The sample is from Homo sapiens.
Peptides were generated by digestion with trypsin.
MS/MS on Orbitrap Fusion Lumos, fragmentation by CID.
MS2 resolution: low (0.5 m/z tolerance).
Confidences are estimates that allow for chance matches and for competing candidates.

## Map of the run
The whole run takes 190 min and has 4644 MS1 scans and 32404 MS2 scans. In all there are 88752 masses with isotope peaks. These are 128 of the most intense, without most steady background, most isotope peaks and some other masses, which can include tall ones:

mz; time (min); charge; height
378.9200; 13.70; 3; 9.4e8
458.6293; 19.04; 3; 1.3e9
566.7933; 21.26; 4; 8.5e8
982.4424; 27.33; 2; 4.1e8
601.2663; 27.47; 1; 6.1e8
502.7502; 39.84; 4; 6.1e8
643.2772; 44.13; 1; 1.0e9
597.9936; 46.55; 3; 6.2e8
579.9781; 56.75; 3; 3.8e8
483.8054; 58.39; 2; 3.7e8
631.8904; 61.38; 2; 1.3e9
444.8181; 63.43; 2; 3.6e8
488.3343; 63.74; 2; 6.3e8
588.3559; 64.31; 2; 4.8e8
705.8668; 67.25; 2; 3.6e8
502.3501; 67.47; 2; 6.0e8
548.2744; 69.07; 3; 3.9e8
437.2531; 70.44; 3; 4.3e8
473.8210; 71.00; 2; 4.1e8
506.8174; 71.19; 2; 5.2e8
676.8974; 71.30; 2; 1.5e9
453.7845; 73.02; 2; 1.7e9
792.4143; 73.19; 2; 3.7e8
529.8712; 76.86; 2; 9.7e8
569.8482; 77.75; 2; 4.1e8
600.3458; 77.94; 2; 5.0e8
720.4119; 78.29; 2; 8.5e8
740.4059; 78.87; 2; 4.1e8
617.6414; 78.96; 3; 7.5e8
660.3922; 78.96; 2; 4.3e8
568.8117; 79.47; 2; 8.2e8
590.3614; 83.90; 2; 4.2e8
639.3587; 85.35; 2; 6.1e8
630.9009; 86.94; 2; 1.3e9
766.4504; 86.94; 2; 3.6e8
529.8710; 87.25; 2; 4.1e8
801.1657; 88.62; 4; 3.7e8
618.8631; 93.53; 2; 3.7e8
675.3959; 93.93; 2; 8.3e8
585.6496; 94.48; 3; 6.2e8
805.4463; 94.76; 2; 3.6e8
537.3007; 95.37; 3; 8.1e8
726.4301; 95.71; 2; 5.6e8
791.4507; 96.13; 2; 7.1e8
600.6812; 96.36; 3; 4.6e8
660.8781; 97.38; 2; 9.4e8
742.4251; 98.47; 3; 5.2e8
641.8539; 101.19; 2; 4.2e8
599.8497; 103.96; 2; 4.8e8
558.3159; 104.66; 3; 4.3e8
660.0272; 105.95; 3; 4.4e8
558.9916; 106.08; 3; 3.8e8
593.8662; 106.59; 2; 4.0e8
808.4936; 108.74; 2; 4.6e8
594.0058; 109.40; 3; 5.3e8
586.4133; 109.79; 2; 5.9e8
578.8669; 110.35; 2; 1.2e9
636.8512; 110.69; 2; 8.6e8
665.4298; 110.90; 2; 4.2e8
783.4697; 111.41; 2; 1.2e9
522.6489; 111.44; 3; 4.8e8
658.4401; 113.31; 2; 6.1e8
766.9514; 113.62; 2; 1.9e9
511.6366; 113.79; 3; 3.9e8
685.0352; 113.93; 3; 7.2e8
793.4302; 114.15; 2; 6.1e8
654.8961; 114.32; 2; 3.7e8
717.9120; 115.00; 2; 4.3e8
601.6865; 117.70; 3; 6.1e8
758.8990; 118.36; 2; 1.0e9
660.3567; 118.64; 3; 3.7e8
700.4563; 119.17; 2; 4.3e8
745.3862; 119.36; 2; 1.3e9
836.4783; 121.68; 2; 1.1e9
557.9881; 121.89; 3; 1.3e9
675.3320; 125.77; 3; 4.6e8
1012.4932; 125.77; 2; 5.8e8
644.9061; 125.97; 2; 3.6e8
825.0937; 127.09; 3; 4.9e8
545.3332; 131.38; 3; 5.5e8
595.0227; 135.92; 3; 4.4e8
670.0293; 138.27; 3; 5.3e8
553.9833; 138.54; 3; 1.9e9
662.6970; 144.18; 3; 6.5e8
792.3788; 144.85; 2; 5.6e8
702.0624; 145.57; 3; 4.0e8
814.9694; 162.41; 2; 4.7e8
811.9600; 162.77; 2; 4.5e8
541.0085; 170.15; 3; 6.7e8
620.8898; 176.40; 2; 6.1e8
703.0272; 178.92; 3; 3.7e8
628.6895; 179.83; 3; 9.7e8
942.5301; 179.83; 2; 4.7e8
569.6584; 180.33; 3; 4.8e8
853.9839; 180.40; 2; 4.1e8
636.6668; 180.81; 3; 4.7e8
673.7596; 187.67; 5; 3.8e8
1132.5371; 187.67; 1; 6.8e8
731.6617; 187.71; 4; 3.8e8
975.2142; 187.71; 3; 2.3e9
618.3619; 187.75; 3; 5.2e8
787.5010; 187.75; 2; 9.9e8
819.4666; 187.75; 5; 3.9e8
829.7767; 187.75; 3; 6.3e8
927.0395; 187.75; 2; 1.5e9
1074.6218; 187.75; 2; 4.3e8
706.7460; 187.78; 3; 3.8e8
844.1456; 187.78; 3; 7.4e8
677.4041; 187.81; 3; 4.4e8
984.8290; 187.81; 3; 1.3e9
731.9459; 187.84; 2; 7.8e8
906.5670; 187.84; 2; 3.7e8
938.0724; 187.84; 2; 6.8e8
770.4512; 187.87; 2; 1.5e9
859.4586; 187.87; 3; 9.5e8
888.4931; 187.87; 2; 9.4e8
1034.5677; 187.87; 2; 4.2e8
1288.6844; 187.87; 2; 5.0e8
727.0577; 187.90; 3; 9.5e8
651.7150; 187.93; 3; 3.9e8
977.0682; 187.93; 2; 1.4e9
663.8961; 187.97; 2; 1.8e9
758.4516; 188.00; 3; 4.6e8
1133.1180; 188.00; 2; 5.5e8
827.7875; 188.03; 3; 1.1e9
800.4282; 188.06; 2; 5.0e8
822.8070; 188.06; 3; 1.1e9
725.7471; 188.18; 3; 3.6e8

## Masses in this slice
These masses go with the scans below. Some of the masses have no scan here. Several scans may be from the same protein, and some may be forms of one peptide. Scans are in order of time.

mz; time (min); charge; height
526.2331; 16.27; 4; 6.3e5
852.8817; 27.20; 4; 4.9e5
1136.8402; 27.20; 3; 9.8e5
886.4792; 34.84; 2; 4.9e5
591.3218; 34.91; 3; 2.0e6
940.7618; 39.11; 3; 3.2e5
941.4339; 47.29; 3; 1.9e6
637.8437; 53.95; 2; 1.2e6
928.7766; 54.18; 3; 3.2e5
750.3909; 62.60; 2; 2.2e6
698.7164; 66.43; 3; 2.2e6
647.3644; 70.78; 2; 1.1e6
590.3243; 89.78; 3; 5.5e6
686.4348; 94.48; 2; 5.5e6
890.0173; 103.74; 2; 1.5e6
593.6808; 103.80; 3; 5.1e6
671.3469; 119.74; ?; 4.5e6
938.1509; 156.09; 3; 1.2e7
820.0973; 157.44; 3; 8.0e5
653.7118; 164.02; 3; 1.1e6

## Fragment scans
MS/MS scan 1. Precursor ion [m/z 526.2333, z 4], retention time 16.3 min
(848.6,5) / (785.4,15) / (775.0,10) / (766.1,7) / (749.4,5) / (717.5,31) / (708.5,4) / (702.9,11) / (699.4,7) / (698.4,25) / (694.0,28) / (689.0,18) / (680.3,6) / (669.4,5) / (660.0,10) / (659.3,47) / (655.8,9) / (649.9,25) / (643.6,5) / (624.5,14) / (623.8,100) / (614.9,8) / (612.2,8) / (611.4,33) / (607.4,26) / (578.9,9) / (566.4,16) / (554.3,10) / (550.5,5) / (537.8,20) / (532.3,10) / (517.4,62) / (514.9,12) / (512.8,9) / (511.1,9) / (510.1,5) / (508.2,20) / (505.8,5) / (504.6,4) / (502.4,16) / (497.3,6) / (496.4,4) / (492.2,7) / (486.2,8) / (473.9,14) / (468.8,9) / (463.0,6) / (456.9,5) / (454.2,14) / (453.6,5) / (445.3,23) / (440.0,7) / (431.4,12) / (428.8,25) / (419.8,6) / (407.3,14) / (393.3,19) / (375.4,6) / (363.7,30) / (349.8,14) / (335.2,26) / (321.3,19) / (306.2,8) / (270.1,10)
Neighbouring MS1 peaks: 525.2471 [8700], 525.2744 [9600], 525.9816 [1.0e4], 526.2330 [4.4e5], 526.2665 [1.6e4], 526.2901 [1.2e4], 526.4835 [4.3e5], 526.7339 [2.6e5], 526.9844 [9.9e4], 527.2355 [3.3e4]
Annotated peaks: 270.1 [y3] | 407.3 [y4] | 554.3 [y5] | 611.4 [y6] | 306.2 [y6^2] | 698.4 [y7] | 785.4 [y8] | 486.2 [y10^2] | 514.9 [y11^2] | 550.5 [y12^2] | 578.9 [y13^2] | 607.4 [y14^2] | 689.0 [y15^2] | 717.5 [y16^2] | 532.3 [b4] | 669.4 [b5] | 335.2 [b5^2] | 363.7 [b6^2] | 445.3 [b7^2] | 473.9 [b8^2] | 502.4 [b9^2] | 537.8 [b10^2] | 566.4 [b11^2] | 623.8 [b12^2] | 659.3 [b13^2] | 702.9 [b14^2] | 775.0 [b16^2] | 848.6 [b17^2] | 612.2 [y6 isotope] | 699.4 [y7 isotope]
Best hit: [+229.1629]-GMGGHGYGGAGDASSGFHGGH
P(correct): 99%
Other possibilities: nothing close
Source protein: Heterogeneous nuclear ribonucleoprotein H3 (HNRNPH3, P31942)

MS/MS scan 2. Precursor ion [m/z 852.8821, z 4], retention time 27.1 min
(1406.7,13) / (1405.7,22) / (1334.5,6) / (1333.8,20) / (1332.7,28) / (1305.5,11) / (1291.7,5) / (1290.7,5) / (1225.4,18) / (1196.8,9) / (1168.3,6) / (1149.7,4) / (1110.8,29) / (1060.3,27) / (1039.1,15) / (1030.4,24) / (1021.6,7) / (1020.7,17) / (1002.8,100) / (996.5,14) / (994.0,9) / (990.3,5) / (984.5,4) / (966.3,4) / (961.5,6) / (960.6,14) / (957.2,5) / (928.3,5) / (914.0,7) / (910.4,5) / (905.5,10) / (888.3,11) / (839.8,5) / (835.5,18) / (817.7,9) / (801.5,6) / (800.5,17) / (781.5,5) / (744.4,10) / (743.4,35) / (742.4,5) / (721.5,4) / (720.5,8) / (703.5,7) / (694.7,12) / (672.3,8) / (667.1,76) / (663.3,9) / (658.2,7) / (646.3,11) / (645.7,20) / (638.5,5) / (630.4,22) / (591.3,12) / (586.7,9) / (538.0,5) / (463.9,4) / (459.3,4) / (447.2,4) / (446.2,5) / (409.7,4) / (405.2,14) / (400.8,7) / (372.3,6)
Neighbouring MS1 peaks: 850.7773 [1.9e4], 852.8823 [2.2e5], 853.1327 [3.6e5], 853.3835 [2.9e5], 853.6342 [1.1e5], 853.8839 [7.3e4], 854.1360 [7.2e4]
Annotated peaks: 405.2 [y3] | 591.3 [y5] | 720.5 [y6] | 905.5 [y8] | 1332.7 [y12] | 667.1 [y12^2] | 1002.8 [y19^2] | 1060.3 [y20^2] | 1110.8 [y21^2] | 1168.3 [y22^2] | 1196.8 [y23^2] | 1225.4 [y24^2] | 1305.5 [y25^2] | 459.3 [b2] | 630.4 [b4] | 743.4 [b5] | 800.5 [b6] | 960.6 [b7] | 1290.7 [b11] | 1405.7 [b12] | 888.3 [b16^2] | 1039.1 [b19^2] | 835.5 [b15-H2O^2] | 721.5 [y6 isotope] | 744.4 [b5 isotope] | 801.5 [b6 isotope] | 961.5 [b7 isotope] | 1406.7 [b12 isotope]
Best hit: [+229.1629]-TQGNIGC[+57.0215]GGDTDPGQSSSQPSQDGQESVTER
P(correct): 99%
Other possibilities: nothing close
Source protein: Mediator of RNA polymerase II transcription subunit 13-like (MED13L, Q71F56)

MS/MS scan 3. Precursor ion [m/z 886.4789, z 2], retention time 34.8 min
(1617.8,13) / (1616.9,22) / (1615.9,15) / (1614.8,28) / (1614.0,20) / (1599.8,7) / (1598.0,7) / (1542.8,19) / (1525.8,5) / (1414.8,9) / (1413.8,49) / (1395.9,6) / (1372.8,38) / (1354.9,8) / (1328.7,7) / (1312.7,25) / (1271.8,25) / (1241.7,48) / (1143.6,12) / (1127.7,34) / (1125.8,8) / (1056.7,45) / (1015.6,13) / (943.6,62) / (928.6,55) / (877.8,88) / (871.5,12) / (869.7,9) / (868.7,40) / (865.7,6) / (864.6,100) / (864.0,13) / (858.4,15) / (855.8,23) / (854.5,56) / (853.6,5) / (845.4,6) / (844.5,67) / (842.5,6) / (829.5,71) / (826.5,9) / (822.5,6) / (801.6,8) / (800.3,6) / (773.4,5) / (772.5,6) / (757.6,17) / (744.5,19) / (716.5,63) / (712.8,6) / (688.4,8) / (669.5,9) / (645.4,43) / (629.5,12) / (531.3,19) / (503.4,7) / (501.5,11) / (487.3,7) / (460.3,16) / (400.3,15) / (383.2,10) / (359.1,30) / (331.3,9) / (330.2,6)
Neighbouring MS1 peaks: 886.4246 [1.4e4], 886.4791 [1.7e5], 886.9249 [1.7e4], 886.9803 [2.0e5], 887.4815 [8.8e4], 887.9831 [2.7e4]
Annotated peaks: 400.3 [y3] | 501.5 [y4] | 629.5 [y5] | 757.6 [y6] | 844.5 [y7] | 943.6 [y8] | 1056.7 [y9] | 1127.7 [y10] | 1241.7 [y11] | 1312.7 [y12] | 1413.8 [y13] | 359.1 [b1] | 460.3 [b2] | 531.3 [b3] | 645.4 [b4] | 716.5 [b5] | 829.5 [b6] | 928.6 [b7] | 1015.6 [b8] | 1143.6 [b9] | 1271.8 [b10] | 1372.8 [b11] | 1598.0 [b13] | 383.2 [y3-NH3] | 826.5 [y7-H2O] | 1395.9 [y13-H2O] | 331.3 [a1] | 503.4 [a3] | 688.4 [a5] | 801.6 [a6] | 877.8 [precursor-H2O^2] | 845.4 [y7 isotope] | 1414.8 [y13 isotope]
Best hit: [+229.1629]-ETANAIVSQQTPQR
P(correct): 99%
Other possibilities: nothing close
Source protein: Replication factor C subunit 3 (RFC3, P40938)

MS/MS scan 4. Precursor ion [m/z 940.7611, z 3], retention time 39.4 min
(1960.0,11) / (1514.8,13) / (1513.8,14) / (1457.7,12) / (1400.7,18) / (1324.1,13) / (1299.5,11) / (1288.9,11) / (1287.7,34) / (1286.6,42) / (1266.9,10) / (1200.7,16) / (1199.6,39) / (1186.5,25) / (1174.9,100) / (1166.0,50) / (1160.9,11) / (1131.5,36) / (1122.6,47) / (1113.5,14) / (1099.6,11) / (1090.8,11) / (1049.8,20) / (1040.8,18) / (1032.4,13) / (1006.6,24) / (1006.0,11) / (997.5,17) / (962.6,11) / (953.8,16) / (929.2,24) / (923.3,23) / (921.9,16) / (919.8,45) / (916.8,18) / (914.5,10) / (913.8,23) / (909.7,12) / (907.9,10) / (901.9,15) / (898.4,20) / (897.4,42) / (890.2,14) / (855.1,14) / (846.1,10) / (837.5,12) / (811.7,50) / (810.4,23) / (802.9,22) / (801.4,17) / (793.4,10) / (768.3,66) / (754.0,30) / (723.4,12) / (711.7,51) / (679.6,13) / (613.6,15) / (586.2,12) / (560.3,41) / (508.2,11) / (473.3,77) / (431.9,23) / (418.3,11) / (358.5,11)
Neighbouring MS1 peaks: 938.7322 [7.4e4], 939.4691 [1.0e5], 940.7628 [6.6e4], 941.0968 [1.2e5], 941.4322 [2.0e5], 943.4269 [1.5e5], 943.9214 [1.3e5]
Annotated peaks: 473.3 [y4] | 560.3 [y5] | 723.4 [y6] | 810.4 [y7] | 897.4 [y8] | 1199.6 [y11] | 1286.6 [y12] | 1513.8 [y15] | 358.5 [b4^2] | 431.9 [b5^2] | 1032.4 [b7] | 711.7 [b12^2] | 768.3 [b13^2] | 811.7 [b14^2] | 855.1 [b15^2] | 962.6 [b17^2] | 1006.0 [b18^2] | 1049.8 [b19^2] | 1174.9 [b21^2] | 1266.9 [b23^2] | 1324.1 [b24^2] | 793.4 [y7-NH3] | 846.1 [b15-H2O^2] | 1200.7 [y11 isotope] | 1287.7 [y12 isotope] | 1514.8 [y15 isotope]
Best hit: [+229.1629]-SNM[+15.9949]HFTS[-18.0106]SSTGGLSSSQSSYSPSNR
P(correct): 20%
Other possibilities: [+229.1629]-SNM[+15.9949]HFTSSST[-18.0106]GGLSSSQSSYSPSNR, 20%; [+229.1629]-SNM[+15.9949]HFTSSS[-18.0106]TGGLSSSQSSYSPSNR, 15%; [+229.1629]-SNM[+15.9949]HFTSS[-18.0106]STGGLSSSQSSYSPSNR, 15%; something unlisted, 30%
Source protein: E3 ubiquitin-protein ligase KCMF1 (KCMF1, Q9P0J7), if the peptide is right

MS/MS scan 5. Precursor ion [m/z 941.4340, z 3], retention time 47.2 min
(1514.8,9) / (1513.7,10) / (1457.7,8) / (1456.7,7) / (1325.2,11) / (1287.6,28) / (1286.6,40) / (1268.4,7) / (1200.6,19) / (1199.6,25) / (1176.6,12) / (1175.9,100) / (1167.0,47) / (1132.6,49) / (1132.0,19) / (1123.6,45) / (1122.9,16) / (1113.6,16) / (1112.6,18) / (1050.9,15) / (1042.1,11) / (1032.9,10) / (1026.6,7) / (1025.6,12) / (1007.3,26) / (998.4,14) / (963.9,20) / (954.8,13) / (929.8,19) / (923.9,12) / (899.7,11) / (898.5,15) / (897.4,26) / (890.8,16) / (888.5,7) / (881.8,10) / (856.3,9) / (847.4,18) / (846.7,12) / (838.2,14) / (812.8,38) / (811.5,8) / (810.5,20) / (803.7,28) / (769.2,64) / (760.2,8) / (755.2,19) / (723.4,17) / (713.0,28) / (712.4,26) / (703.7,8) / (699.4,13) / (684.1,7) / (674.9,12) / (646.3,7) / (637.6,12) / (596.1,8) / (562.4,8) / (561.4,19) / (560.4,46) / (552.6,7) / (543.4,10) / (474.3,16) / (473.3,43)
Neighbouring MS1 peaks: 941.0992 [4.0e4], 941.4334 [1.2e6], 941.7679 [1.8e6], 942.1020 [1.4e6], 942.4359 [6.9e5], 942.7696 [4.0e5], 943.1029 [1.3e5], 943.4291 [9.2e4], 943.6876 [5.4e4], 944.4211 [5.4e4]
Annotated peaks: 473.3 [y4] | 560.4 [y5] | 723.4 [y6] | 810.5 [y7] | 897.4 [y8] | 1025.6 [y9] | 1112.6 [y10] | 1199.6 [y11] | 1286.6 [y12] | 1456.7 [y14] | 1513.7 [y15] | 562.4 [b3] | 699.4 [b4] | 684.1 [b11^2] | 712.4 [b12^2] | 769.2 [b13^2] | 812.8 [b14^2] | 856.3 [b15^2] | 1007.3 [b18^2] | 1050.9 [b19^2] | 1132.0 [b20^2] | 1175.9 [b21^2] | 811.5 [y7 isotope] | 898.5 [y8 isotope] | 1026.6 [y9 isotope] | 1113.6 [y10 isotope] | 1200.6 [y11 isotope] | 1287.6 [y12 isotope] | 1457.7 [y14 isotope] | 1514.8 [y15 isotope]
Best hit: [+229.1629]-SNMHFTSSSTGGLSSSQSSYSPSNR
P(correct): 99%
Other possibilities: nothing close
Source protein: E3 ubiquitin-protein ligase KCMF1 (KCMF1, Q9P0J7)

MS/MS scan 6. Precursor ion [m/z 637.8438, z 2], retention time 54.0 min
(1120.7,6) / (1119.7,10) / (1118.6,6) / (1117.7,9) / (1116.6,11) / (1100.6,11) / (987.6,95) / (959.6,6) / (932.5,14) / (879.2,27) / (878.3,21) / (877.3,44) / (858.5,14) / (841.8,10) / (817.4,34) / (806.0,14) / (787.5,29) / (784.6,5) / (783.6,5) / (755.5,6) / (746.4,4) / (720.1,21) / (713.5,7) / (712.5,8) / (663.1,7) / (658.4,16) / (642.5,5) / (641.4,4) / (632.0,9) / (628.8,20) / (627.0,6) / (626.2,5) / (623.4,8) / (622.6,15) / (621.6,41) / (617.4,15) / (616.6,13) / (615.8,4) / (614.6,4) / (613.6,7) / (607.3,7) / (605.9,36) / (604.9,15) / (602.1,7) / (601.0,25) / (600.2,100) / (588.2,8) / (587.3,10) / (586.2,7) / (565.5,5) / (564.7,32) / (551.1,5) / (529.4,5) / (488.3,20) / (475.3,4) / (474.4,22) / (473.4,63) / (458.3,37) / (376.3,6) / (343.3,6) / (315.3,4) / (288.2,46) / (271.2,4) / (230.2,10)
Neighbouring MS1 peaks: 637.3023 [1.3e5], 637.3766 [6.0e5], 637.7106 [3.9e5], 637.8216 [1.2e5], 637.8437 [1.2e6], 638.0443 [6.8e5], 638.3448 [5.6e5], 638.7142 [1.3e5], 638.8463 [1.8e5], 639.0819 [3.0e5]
Annotated peaks: 288.2 [y2] | 488.3 [y4] | 617.4 [y5] | 746.4 [y6] | 817.4 [y7] | 932.5 [y8] | 343.3 [b1] | 458.3 [b2] | 529.4 [b3] | 658.4 [b4] | 787.5 [b5] | 858.5 [b6] | 987.6 [b7] | 1100.6 [b8] | 271.2 [y2-NH3] | 641.4 [b4-NH3] | 315.3 [a1] | 959.6 [a7] | 628.8 [precursor-H2O^2]
Best hit: [+229.1629]-LDAEEAEIR
P(correct): 99%
Other possibilities: nothing close
Source protein: Centrosome-associated protein 350 (CEP350, Q5VT06)

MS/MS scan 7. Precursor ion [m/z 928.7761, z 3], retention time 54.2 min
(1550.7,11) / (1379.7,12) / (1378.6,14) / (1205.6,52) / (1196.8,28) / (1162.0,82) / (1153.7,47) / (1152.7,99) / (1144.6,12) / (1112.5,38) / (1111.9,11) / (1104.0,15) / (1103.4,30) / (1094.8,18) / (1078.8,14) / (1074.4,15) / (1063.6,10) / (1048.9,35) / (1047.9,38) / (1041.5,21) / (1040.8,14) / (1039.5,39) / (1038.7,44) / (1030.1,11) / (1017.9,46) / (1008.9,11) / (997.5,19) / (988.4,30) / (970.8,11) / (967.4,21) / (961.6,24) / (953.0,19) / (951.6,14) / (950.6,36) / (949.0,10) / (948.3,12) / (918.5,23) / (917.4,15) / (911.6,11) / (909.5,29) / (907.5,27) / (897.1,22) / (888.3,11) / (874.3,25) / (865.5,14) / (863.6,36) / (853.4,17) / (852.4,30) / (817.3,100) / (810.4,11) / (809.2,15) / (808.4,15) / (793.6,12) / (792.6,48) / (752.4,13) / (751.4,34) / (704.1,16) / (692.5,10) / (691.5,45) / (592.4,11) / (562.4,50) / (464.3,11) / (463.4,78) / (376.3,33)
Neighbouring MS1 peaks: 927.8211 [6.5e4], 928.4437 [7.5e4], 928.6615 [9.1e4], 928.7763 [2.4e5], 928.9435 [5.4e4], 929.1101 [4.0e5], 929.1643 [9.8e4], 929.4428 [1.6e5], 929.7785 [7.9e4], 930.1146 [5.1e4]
Annotated peaks: 376.3 [y1] | 463.4 [y2] | 562.4 [y3] | 691.5 [y4] | 792.6 [y5] | 863.6 [y6] | 950.6 [y7] | 1063.6 [y8] | 704.1 [y12^2] | 817.3 [y14^2] | 874.3 [y15^2] | 967.4 [y17^2] | 1017.9 [y18^2] | 1074.4 [y19^2] | 751.4 [b6] | 852.4 [b7] | 1378.6 [b12] | 961.6 [b18^2] | 1047.9 [b20^2] | 1111.9 [b21^2] | 1162.0 [b22^2] | 1038.7 [b20-H2O^2 or b9] | 1152.7 [b22-H2O^2 or b10] | 464.3 [y2 isotope] | 692.5 [y4 isotope] | 752.4 [b6 isotope] | 793.6 [y5 isotope] | 853.4 [b7 isotope] | 951.6 [y7 isotope] | 1379.7 [b12 isotope]
Best hit: HEENQLTADNPEGNGDLSATEVSK[+229.1629]
P(correct): 99%
Other possibilities: nothing close
Source protein: Biorientation of chromosomes in cell division protein 1-like 1 (BOD1L1, Q8NFC6)

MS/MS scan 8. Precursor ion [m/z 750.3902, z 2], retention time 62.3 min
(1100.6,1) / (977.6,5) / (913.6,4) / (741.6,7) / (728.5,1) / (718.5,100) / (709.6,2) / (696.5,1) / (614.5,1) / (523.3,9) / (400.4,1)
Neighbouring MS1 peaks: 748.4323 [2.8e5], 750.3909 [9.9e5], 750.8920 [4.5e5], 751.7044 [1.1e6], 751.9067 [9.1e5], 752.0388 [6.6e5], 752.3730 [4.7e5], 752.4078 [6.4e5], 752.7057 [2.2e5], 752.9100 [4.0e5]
Annotated peaks: 523.3 [y4] | 1100.6 [y9] | 400.4 [b2] | 614.5 [b4] | 977.6 [b7] | 741.6 [precursor-H2O^2]
Best hit: [+229.1629]-GITLTM[+15.9949]DYQGR
P(correct): 85%
Other possibilities: something unlisted, 15%
Source protein: Heterogeneous nuclear ribonucleoprotein H3 (HNRNPH3, P31942)

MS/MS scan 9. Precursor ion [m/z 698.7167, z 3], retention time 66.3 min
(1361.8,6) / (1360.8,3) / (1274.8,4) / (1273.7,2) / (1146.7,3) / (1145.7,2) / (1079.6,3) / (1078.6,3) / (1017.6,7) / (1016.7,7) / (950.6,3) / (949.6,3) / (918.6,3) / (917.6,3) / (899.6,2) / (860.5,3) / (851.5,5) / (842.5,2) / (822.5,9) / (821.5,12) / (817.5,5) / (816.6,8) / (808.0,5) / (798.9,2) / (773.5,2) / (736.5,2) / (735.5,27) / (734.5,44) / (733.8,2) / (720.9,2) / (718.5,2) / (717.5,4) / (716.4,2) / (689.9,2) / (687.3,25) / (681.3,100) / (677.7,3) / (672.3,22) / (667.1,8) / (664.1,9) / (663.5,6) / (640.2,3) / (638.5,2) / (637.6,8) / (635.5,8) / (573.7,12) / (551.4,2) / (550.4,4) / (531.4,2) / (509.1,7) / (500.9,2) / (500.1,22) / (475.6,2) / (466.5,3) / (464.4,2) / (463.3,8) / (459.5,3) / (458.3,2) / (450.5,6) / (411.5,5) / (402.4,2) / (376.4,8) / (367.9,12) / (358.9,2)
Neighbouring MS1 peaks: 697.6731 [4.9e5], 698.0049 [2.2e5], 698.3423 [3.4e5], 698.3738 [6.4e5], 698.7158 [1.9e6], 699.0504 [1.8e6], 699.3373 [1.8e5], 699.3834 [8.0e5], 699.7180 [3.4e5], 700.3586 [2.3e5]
Annotated peaks: 376.4 [y1] | 463.3 [y2] | 550.4 [y3] | 734.5 [y5] | 367.9 [y5^2] | 821.5 [y6] | 411.5 [y6^2] | 949.6 [y7] | 1078.6 [y8] | 917.6 [b7] | 1016.7 [b8] | 509.1 [b8^2] | 1145.7 [b9] | 573.7 [b9^2] | 1360.8 [b11] | 681.3 [b11^2] | 500.1 [b8-H2O^2] | 672.3 [b11-H2O^2 or b11-NH3^2] | 464.4 [y2 isotope] | 551.4 [y3 isotope] | 735.5 [y5 isotope]
Best hit: [+229.1629]-TDTGIVTVEQSPSSSK[+229.1629]
P(correct): 99%
Other possibilities: nothing close
Source protein: Biorientation of chromosomes in cell division protein 1-like 1 (BOD1L1, Q8NFC6)

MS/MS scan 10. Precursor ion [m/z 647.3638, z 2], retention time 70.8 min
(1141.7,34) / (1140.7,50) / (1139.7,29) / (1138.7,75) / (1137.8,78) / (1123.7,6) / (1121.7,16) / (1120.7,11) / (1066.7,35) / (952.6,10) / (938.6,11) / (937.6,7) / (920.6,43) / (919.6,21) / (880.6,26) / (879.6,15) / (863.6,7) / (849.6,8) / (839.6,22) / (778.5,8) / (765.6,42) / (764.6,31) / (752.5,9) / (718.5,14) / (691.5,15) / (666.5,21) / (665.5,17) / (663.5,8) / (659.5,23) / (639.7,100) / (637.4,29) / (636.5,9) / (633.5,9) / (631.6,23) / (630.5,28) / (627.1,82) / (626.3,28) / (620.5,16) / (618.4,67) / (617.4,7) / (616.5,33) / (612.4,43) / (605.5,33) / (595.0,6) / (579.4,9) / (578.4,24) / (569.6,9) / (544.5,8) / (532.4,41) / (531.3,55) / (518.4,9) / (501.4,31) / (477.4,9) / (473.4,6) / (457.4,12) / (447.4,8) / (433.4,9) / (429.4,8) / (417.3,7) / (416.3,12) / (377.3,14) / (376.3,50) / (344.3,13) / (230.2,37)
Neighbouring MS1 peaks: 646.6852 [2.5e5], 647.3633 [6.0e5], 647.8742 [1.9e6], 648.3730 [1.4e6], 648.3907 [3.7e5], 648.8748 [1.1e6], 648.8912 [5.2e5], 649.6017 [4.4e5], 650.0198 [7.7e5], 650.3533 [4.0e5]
Annotated peaks: -
Best hit: none found

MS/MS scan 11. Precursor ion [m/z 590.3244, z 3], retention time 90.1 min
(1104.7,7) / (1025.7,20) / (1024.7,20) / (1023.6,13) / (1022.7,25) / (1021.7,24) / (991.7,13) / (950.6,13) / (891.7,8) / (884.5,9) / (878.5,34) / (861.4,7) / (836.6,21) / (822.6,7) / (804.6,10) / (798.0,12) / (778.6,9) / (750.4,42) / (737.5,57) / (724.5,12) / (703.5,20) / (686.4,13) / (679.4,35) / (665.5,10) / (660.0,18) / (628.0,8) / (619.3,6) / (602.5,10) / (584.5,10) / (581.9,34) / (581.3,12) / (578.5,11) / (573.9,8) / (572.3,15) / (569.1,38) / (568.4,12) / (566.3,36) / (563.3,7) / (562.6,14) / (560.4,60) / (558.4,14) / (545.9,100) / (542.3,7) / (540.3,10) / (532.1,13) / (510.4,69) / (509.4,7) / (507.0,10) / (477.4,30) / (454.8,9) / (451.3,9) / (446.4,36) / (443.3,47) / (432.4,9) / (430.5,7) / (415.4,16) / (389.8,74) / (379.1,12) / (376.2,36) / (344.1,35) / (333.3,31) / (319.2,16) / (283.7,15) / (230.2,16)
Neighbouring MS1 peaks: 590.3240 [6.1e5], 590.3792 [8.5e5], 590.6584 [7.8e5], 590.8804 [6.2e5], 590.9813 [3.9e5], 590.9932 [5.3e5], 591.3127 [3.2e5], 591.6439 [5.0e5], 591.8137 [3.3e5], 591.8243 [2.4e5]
Annotated peaks: 451.3 [y3] | 566.3 [y4] | 679.4 [y5] | 750.4 [y6] | 878.5 [y7] | 1104.7 [y9] | 509.4 [b3] | 665.5 [b5] | 333.3 [b5^2] | 778.6 [b6] | 389.8 [b6^2] | 891.7 [b7] | 446.4 [b7^2] | 510.4 [b8^2] | 545.9 [b9^2] | 660.0 [b11^2] | 724.5 [b12^2] | 798.0 [b13^2] | 861.4 [y7-NH3] | 283.7 [b4^2 or y4^2] | 602.5 [b10^2 or y10^2] | 991.7 [y8 or a8] | 584.5 [precursor-H2O^3]
Best hit: [+229.1629]-AAHGVLLQALDEM[+15.9949]R
P(correct): 99%
Other possibilities: nothing close
Source protein: Immunity-related GTPase family Q protein (IRGQ, Q8WZA9)

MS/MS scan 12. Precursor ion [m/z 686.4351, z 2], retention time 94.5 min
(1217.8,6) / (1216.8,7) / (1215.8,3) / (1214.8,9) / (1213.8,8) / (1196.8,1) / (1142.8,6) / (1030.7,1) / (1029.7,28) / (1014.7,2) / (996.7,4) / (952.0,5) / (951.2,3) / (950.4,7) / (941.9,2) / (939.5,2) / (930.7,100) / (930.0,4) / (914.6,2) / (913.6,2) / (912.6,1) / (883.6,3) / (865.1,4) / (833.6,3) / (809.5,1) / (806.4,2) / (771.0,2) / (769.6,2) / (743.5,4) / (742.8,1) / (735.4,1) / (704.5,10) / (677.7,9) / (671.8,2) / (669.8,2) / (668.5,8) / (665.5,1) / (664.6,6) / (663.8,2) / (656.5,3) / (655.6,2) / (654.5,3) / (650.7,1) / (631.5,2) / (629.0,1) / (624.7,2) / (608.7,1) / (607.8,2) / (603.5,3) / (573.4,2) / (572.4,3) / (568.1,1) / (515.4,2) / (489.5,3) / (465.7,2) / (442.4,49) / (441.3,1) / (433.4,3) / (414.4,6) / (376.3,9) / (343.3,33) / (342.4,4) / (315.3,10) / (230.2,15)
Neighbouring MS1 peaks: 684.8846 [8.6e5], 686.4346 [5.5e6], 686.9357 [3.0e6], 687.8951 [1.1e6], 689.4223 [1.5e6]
Annotated peaks: 376.3 [y1] | 489.5 [y2] | 603.5 [y3] | 704.5 [y4] | 833.6 [y5] | 930.7 [y6] | 1029.7 [y7] | 515.4 [y7^2] | 343.3 [b1] | 442.4 [b2] | 668.5 [b4] | 769.6 [b5] | 883.6 [b6] | 996.7 [b7] | 315.3 [a1] | 414.4 [a2] | 677.7 [precursor-H2O^2] | 1030.7 [y7 isotope]
Best hit: [+229.1629]-IVPETNLK[+229.1629]
P(correct): 99%
Other possibilities: nothing close
Source protein: Divergent protein kinase domain 1A (DIPK1A, Q5T7M9)

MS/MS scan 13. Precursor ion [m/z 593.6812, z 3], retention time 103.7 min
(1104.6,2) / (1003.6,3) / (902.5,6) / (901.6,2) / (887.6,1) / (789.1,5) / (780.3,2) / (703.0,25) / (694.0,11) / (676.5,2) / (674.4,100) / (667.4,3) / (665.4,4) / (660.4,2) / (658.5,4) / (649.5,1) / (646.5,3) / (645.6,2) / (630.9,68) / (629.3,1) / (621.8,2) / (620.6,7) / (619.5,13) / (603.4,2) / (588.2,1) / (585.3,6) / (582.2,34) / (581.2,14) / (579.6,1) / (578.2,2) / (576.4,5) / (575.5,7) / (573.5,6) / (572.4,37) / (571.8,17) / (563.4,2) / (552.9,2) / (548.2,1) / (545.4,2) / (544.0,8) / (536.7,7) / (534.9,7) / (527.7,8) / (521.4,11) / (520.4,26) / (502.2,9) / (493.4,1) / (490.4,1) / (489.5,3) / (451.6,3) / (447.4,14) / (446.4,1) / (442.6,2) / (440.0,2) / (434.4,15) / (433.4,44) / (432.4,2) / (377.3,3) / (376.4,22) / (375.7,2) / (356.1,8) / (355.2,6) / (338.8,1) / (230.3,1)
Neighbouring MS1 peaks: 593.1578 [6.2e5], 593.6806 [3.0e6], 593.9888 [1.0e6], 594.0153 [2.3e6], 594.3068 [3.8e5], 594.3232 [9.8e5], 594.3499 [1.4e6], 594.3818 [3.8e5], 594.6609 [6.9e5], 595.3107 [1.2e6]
Annotated peaks: 376.4 [y1] | 433.4 [y2] | 520.4 [y3] | 619.5 [y4] | 440.0 [y7^2] | 489.5 [y8^2] | 451.6 [b7^2] | 581.2 [b10^2] | 630.9 [b11^2] | 571.8 [b10-H2O^2] | 502.2 [b8^2 or y3-H2O] | 377.3 [y1 isotope] | 434.4 [y2 isotope] | 521.4 [y3 isotope] | 620.6 [y4 isotope]
Best hit: [+229.1629]-GIVESSVTSAVSGK[+229.1629]
P(correct): 99%
Other possibilities: nothing close
Source protein: Biorientation of chromosomes in cell division protein 1-like 1 (BOD1L1, Q8NFC6)

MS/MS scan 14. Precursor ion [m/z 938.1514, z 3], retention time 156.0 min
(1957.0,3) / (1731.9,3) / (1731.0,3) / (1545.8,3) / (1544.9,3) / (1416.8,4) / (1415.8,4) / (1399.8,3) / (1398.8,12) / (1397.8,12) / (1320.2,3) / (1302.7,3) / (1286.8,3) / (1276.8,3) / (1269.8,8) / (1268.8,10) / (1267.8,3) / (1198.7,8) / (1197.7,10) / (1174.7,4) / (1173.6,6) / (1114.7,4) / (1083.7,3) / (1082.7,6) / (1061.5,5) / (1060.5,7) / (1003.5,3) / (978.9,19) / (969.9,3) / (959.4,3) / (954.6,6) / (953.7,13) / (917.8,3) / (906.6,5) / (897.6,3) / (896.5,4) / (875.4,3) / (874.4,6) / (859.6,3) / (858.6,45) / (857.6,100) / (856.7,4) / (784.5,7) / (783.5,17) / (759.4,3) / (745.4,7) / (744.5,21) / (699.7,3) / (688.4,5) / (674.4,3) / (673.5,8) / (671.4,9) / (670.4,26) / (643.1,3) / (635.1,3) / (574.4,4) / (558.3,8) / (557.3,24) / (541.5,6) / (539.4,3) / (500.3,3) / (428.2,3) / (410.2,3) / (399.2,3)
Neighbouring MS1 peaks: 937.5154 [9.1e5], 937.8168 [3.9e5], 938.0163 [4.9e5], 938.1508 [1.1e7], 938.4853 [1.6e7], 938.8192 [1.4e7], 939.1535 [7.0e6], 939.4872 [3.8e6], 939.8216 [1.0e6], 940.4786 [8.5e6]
Annotated peaks: 399.2 [y3] | 500.3 [y4] | 557.3 [y5] | 670.4 [y6] | 783.5 [y7] | 896.5 [y8] | 953.7 [y9] | 1082.7 [y10] | 1197.7 [y11] | 1268.8 [y12] | 635.1 [y12^2] | 699.7 [y13^2] | 978.9 [y18^2] | 574.4 [b3] | 673.5 [b4] | 744.5 [b5] | 857.6 [b6] | 954.6 [b7] | 1114.7 [b8] | 1302.7 [b10] | 1415.8 [b11] | 1544.9 [b12] | 1731.0 [b14] | 539.4 [y5-H2O] | 428.2 [b2-NH3] | 1398.8 [b11-NH3] | 1397.8 [y13 or b11-H2O] | 558.3 [y5 isotope] | 671.4 [y6 isotope] | 674.4 [b4 isotope] | 745.4 [b5 isotope] | 784.5 [y7 isotope] | 858.6 [b6 isotope] | 897.6 [y8 isotope] | 1083.7 [y10 isotope] | 1269.8 [y12 isotope] | 1399.8 [b11-NH3 isotope] | 1545.8 [b12 isotope] | 1731.9 [b14 isotope]
Best hit: [+229.1629]-QSEVALPC[+57.0215]TSIEADEGLIIGTHSR
P(correct): 99%
Other possibilities: nothing close
Source protein: Biorientation of chromosomes in cell division protein 1-like 1 (BOD1L1, Q8NFC6)

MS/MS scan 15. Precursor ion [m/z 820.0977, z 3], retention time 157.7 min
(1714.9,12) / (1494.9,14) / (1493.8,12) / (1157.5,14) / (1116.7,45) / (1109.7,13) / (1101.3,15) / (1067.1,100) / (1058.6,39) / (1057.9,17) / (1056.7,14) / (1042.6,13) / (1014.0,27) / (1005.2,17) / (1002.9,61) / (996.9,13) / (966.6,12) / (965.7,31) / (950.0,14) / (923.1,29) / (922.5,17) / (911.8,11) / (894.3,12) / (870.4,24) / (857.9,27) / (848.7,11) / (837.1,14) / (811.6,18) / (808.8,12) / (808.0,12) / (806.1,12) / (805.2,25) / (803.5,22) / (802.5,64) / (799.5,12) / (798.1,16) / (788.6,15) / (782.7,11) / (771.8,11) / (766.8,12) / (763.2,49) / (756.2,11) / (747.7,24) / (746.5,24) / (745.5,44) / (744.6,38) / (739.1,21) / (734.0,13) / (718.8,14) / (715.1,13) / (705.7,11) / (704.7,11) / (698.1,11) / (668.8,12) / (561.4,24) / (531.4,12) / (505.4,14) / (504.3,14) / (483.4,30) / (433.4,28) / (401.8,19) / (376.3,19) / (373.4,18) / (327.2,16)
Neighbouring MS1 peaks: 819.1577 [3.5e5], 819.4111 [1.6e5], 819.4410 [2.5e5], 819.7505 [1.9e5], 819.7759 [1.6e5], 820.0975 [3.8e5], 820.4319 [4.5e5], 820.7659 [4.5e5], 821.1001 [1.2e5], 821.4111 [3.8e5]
Annotated peaks: 376.3 [y1] | 433.4 [y2] | 504.3 [y3] | 561.4 [y4] | 745.5 [y6] | 373.4 [y6^2] | 802.5 [y7] | 401.8 [y7^2] | 965.7 [y8] | 483.4 [y8^2] | 763.2 [y13^2] | 894.3 [y15^2] | 922.5 [y16^2] | 1002.9 [y17^2] | 668.8 [y17^3] | 744.6 [y19^3] | 327.2 [b3] | 698.1 [b12^2] | 1493.8 [b13] | 747.7 [b13^2] | 857.9 [b15^2] | 848.7 [b15-H2O^2] | 746.5 [y6 isotope] | 803.5 [y7 isotope] | 966.6 [y8 isotope]
Best hit: NLVQC[+57.0215]GDFPHLLVYGPSGAGK[+229.1629]
P(correct): 99%
Other possibilities: nothing close
Source protein: Replication factor C subunit 3 (RFC3, P40938)

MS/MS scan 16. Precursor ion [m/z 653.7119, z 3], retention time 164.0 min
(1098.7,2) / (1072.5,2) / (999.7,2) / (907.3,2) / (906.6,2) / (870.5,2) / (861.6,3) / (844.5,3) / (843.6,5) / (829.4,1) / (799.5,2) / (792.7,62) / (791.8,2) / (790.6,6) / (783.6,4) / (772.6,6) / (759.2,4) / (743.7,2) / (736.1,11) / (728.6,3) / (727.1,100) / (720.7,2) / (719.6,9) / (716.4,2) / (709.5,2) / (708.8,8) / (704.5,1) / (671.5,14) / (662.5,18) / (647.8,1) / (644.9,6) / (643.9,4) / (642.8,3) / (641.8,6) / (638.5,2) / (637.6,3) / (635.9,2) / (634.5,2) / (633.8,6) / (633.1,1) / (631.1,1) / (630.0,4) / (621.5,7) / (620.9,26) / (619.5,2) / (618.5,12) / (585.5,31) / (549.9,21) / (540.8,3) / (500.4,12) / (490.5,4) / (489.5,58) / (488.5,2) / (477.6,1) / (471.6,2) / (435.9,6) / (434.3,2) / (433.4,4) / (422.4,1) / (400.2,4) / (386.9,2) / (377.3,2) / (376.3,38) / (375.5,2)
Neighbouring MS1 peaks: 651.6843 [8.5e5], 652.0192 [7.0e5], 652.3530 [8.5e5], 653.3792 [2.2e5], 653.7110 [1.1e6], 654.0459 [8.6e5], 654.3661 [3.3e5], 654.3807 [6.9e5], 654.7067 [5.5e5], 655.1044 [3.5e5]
Annotated peaks: 376.3 [y1] | 489.5 [y2] | 618.5 [y3] | 719.6 [y4] | 790.6 [y5] | 861.6 [y6] | 728.6 [b6] | 799.5 [b7] | 870.5 [b8] | 435.9 [b8^2] | 999.7 [b9] | 500.4 [b9^2] | 1098.7 [b10] | 549.9 [b10^2] | 585.5 [b11^2] | 620.9 [b12^2] | 671.5 [b13^2] | 736.1 [b14^2] | 792.7 [b15^2] | 772.6 [y5-H2O] | 843.6 [y6-H2O] | 540.8 [b10-H2O^2] | 662.5 [b13-H2O^2] | 727.1 [b14-H2O^2] | 783.6 [b15-H2O^2] | 377.3 [y1 isotope] | 490.5 [y2 isotope] | 619.5 [y3 isotope] | 720.7 [y4 isotope]
Best hit: [+229.1629]-AAGVEAAAEVAATEIK[+229.1629]
P(correct): 99%
Other possibilities: nothing close
Source protein: Heterogeneous nuclear ribonucleoprotein M (HNRNPM, P52272)

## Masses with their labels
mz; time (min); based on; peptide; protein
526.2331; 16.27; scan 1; [+229.1629]-GMGGHGYGGAGDASSGFHGGH; HNRNPH3
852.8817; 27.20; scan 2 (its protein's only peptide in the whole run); [+229.1629]-TQGNIGC[+57.0215]GGDTDPGQSSSQPSQDGQESVTER; MED13L (rests on one peptide)
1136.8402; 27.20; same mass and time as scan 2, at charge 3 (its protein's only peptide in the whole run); [+229.1629]-TQGNIGC[+57.0215]GGDTDPGQSSSQPSQDGQESVTER; MED13L (rests on one peptide)
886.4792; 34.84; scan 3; [+229.1629]-ETANAIVSQQTPQR; RFC3
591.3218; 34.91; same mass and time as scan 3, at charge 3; [+229.1629]-ETANAIVSQQTPQR; RFC3
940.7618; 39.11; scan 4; [+229.1629]-SNM[+15.9949]HFTS[-18.0106]SSTGGLSSSQSSYSPSNR (only a guess); KCMF1, if the peptide is right
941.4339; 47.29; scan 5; [+229.1629]-SNMHFTSSSTGGLSSSQSSYSPSNR; KCMF1
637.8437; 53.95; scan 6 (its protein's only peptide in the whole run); [+229.1629]-LDAEEAEIR; CEP350 (rests on one peptide)
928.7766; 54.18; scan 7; HEENQLTADNPEGNGDLSATEVSK[+229.1629]; BOD1L1
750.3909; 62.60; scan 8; [+229.1629]-GITLTM[+15.9949]DYQGR; HNRNPH3
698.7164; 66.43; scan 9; [+229.1629]-TDTGIVTVEQSPSSSK[+229.1629]; BOD1L1
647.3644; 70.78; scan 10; not assigned; -
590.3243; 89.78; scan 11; [+229.1629]-AAHGVLLQALDEM[+15.9949]R; IRGQ
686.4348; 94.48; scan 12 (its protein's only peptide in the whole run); [+229.1629]-IVPETNLK[+229.1629]; DIPK1A (rests on one peptide)
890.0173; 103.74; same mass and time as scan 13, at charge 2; [+229.1629]-GIVESSVTSAVSGK[+229.1629]; BOD1L1
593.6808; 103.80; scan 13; [+229.1629]-GIVESSVTSAVSGK[+229.1629]; BOD1L1
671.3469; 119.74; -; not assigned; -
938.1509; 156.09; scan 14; [+229.1629]-QSEVALPC[+57.0215]TSIEADEGLIIGTHSR; BOD1L1
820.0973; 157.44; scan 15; NLVQC[+57.0215]GDFPHLLVYGPSGAGK[+229.1629]; RFC3
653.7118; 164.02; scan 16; [+229.1629]-AAGVEAAAEVAATEIK[+229.1629]; HNRNPM

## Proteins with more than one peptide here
- Scans 1 and 8: 2 peptides of Heterogeneous nuclear ribonucleoprotein H3 (HNRNPH3, P31942). These scans cover residues 45-55 and 175-195 of its 346 residues.
- Scans 3 and 15: 2 peptides of Replication factor C subunit 3 (RFC3, P40938). These scans cover residues 28-48 and 257-270 of its 356 residues.
- Scans 7, 9, 13 and 14: 4 peptides of Biorientation of chromosomes in cell division protein 1-like 1 (BOD1L1, Q8NFC6). These scans cover residues 1547-1570, 1952-1965, 2347-2370 and 2895-2910 of its 3051 residues.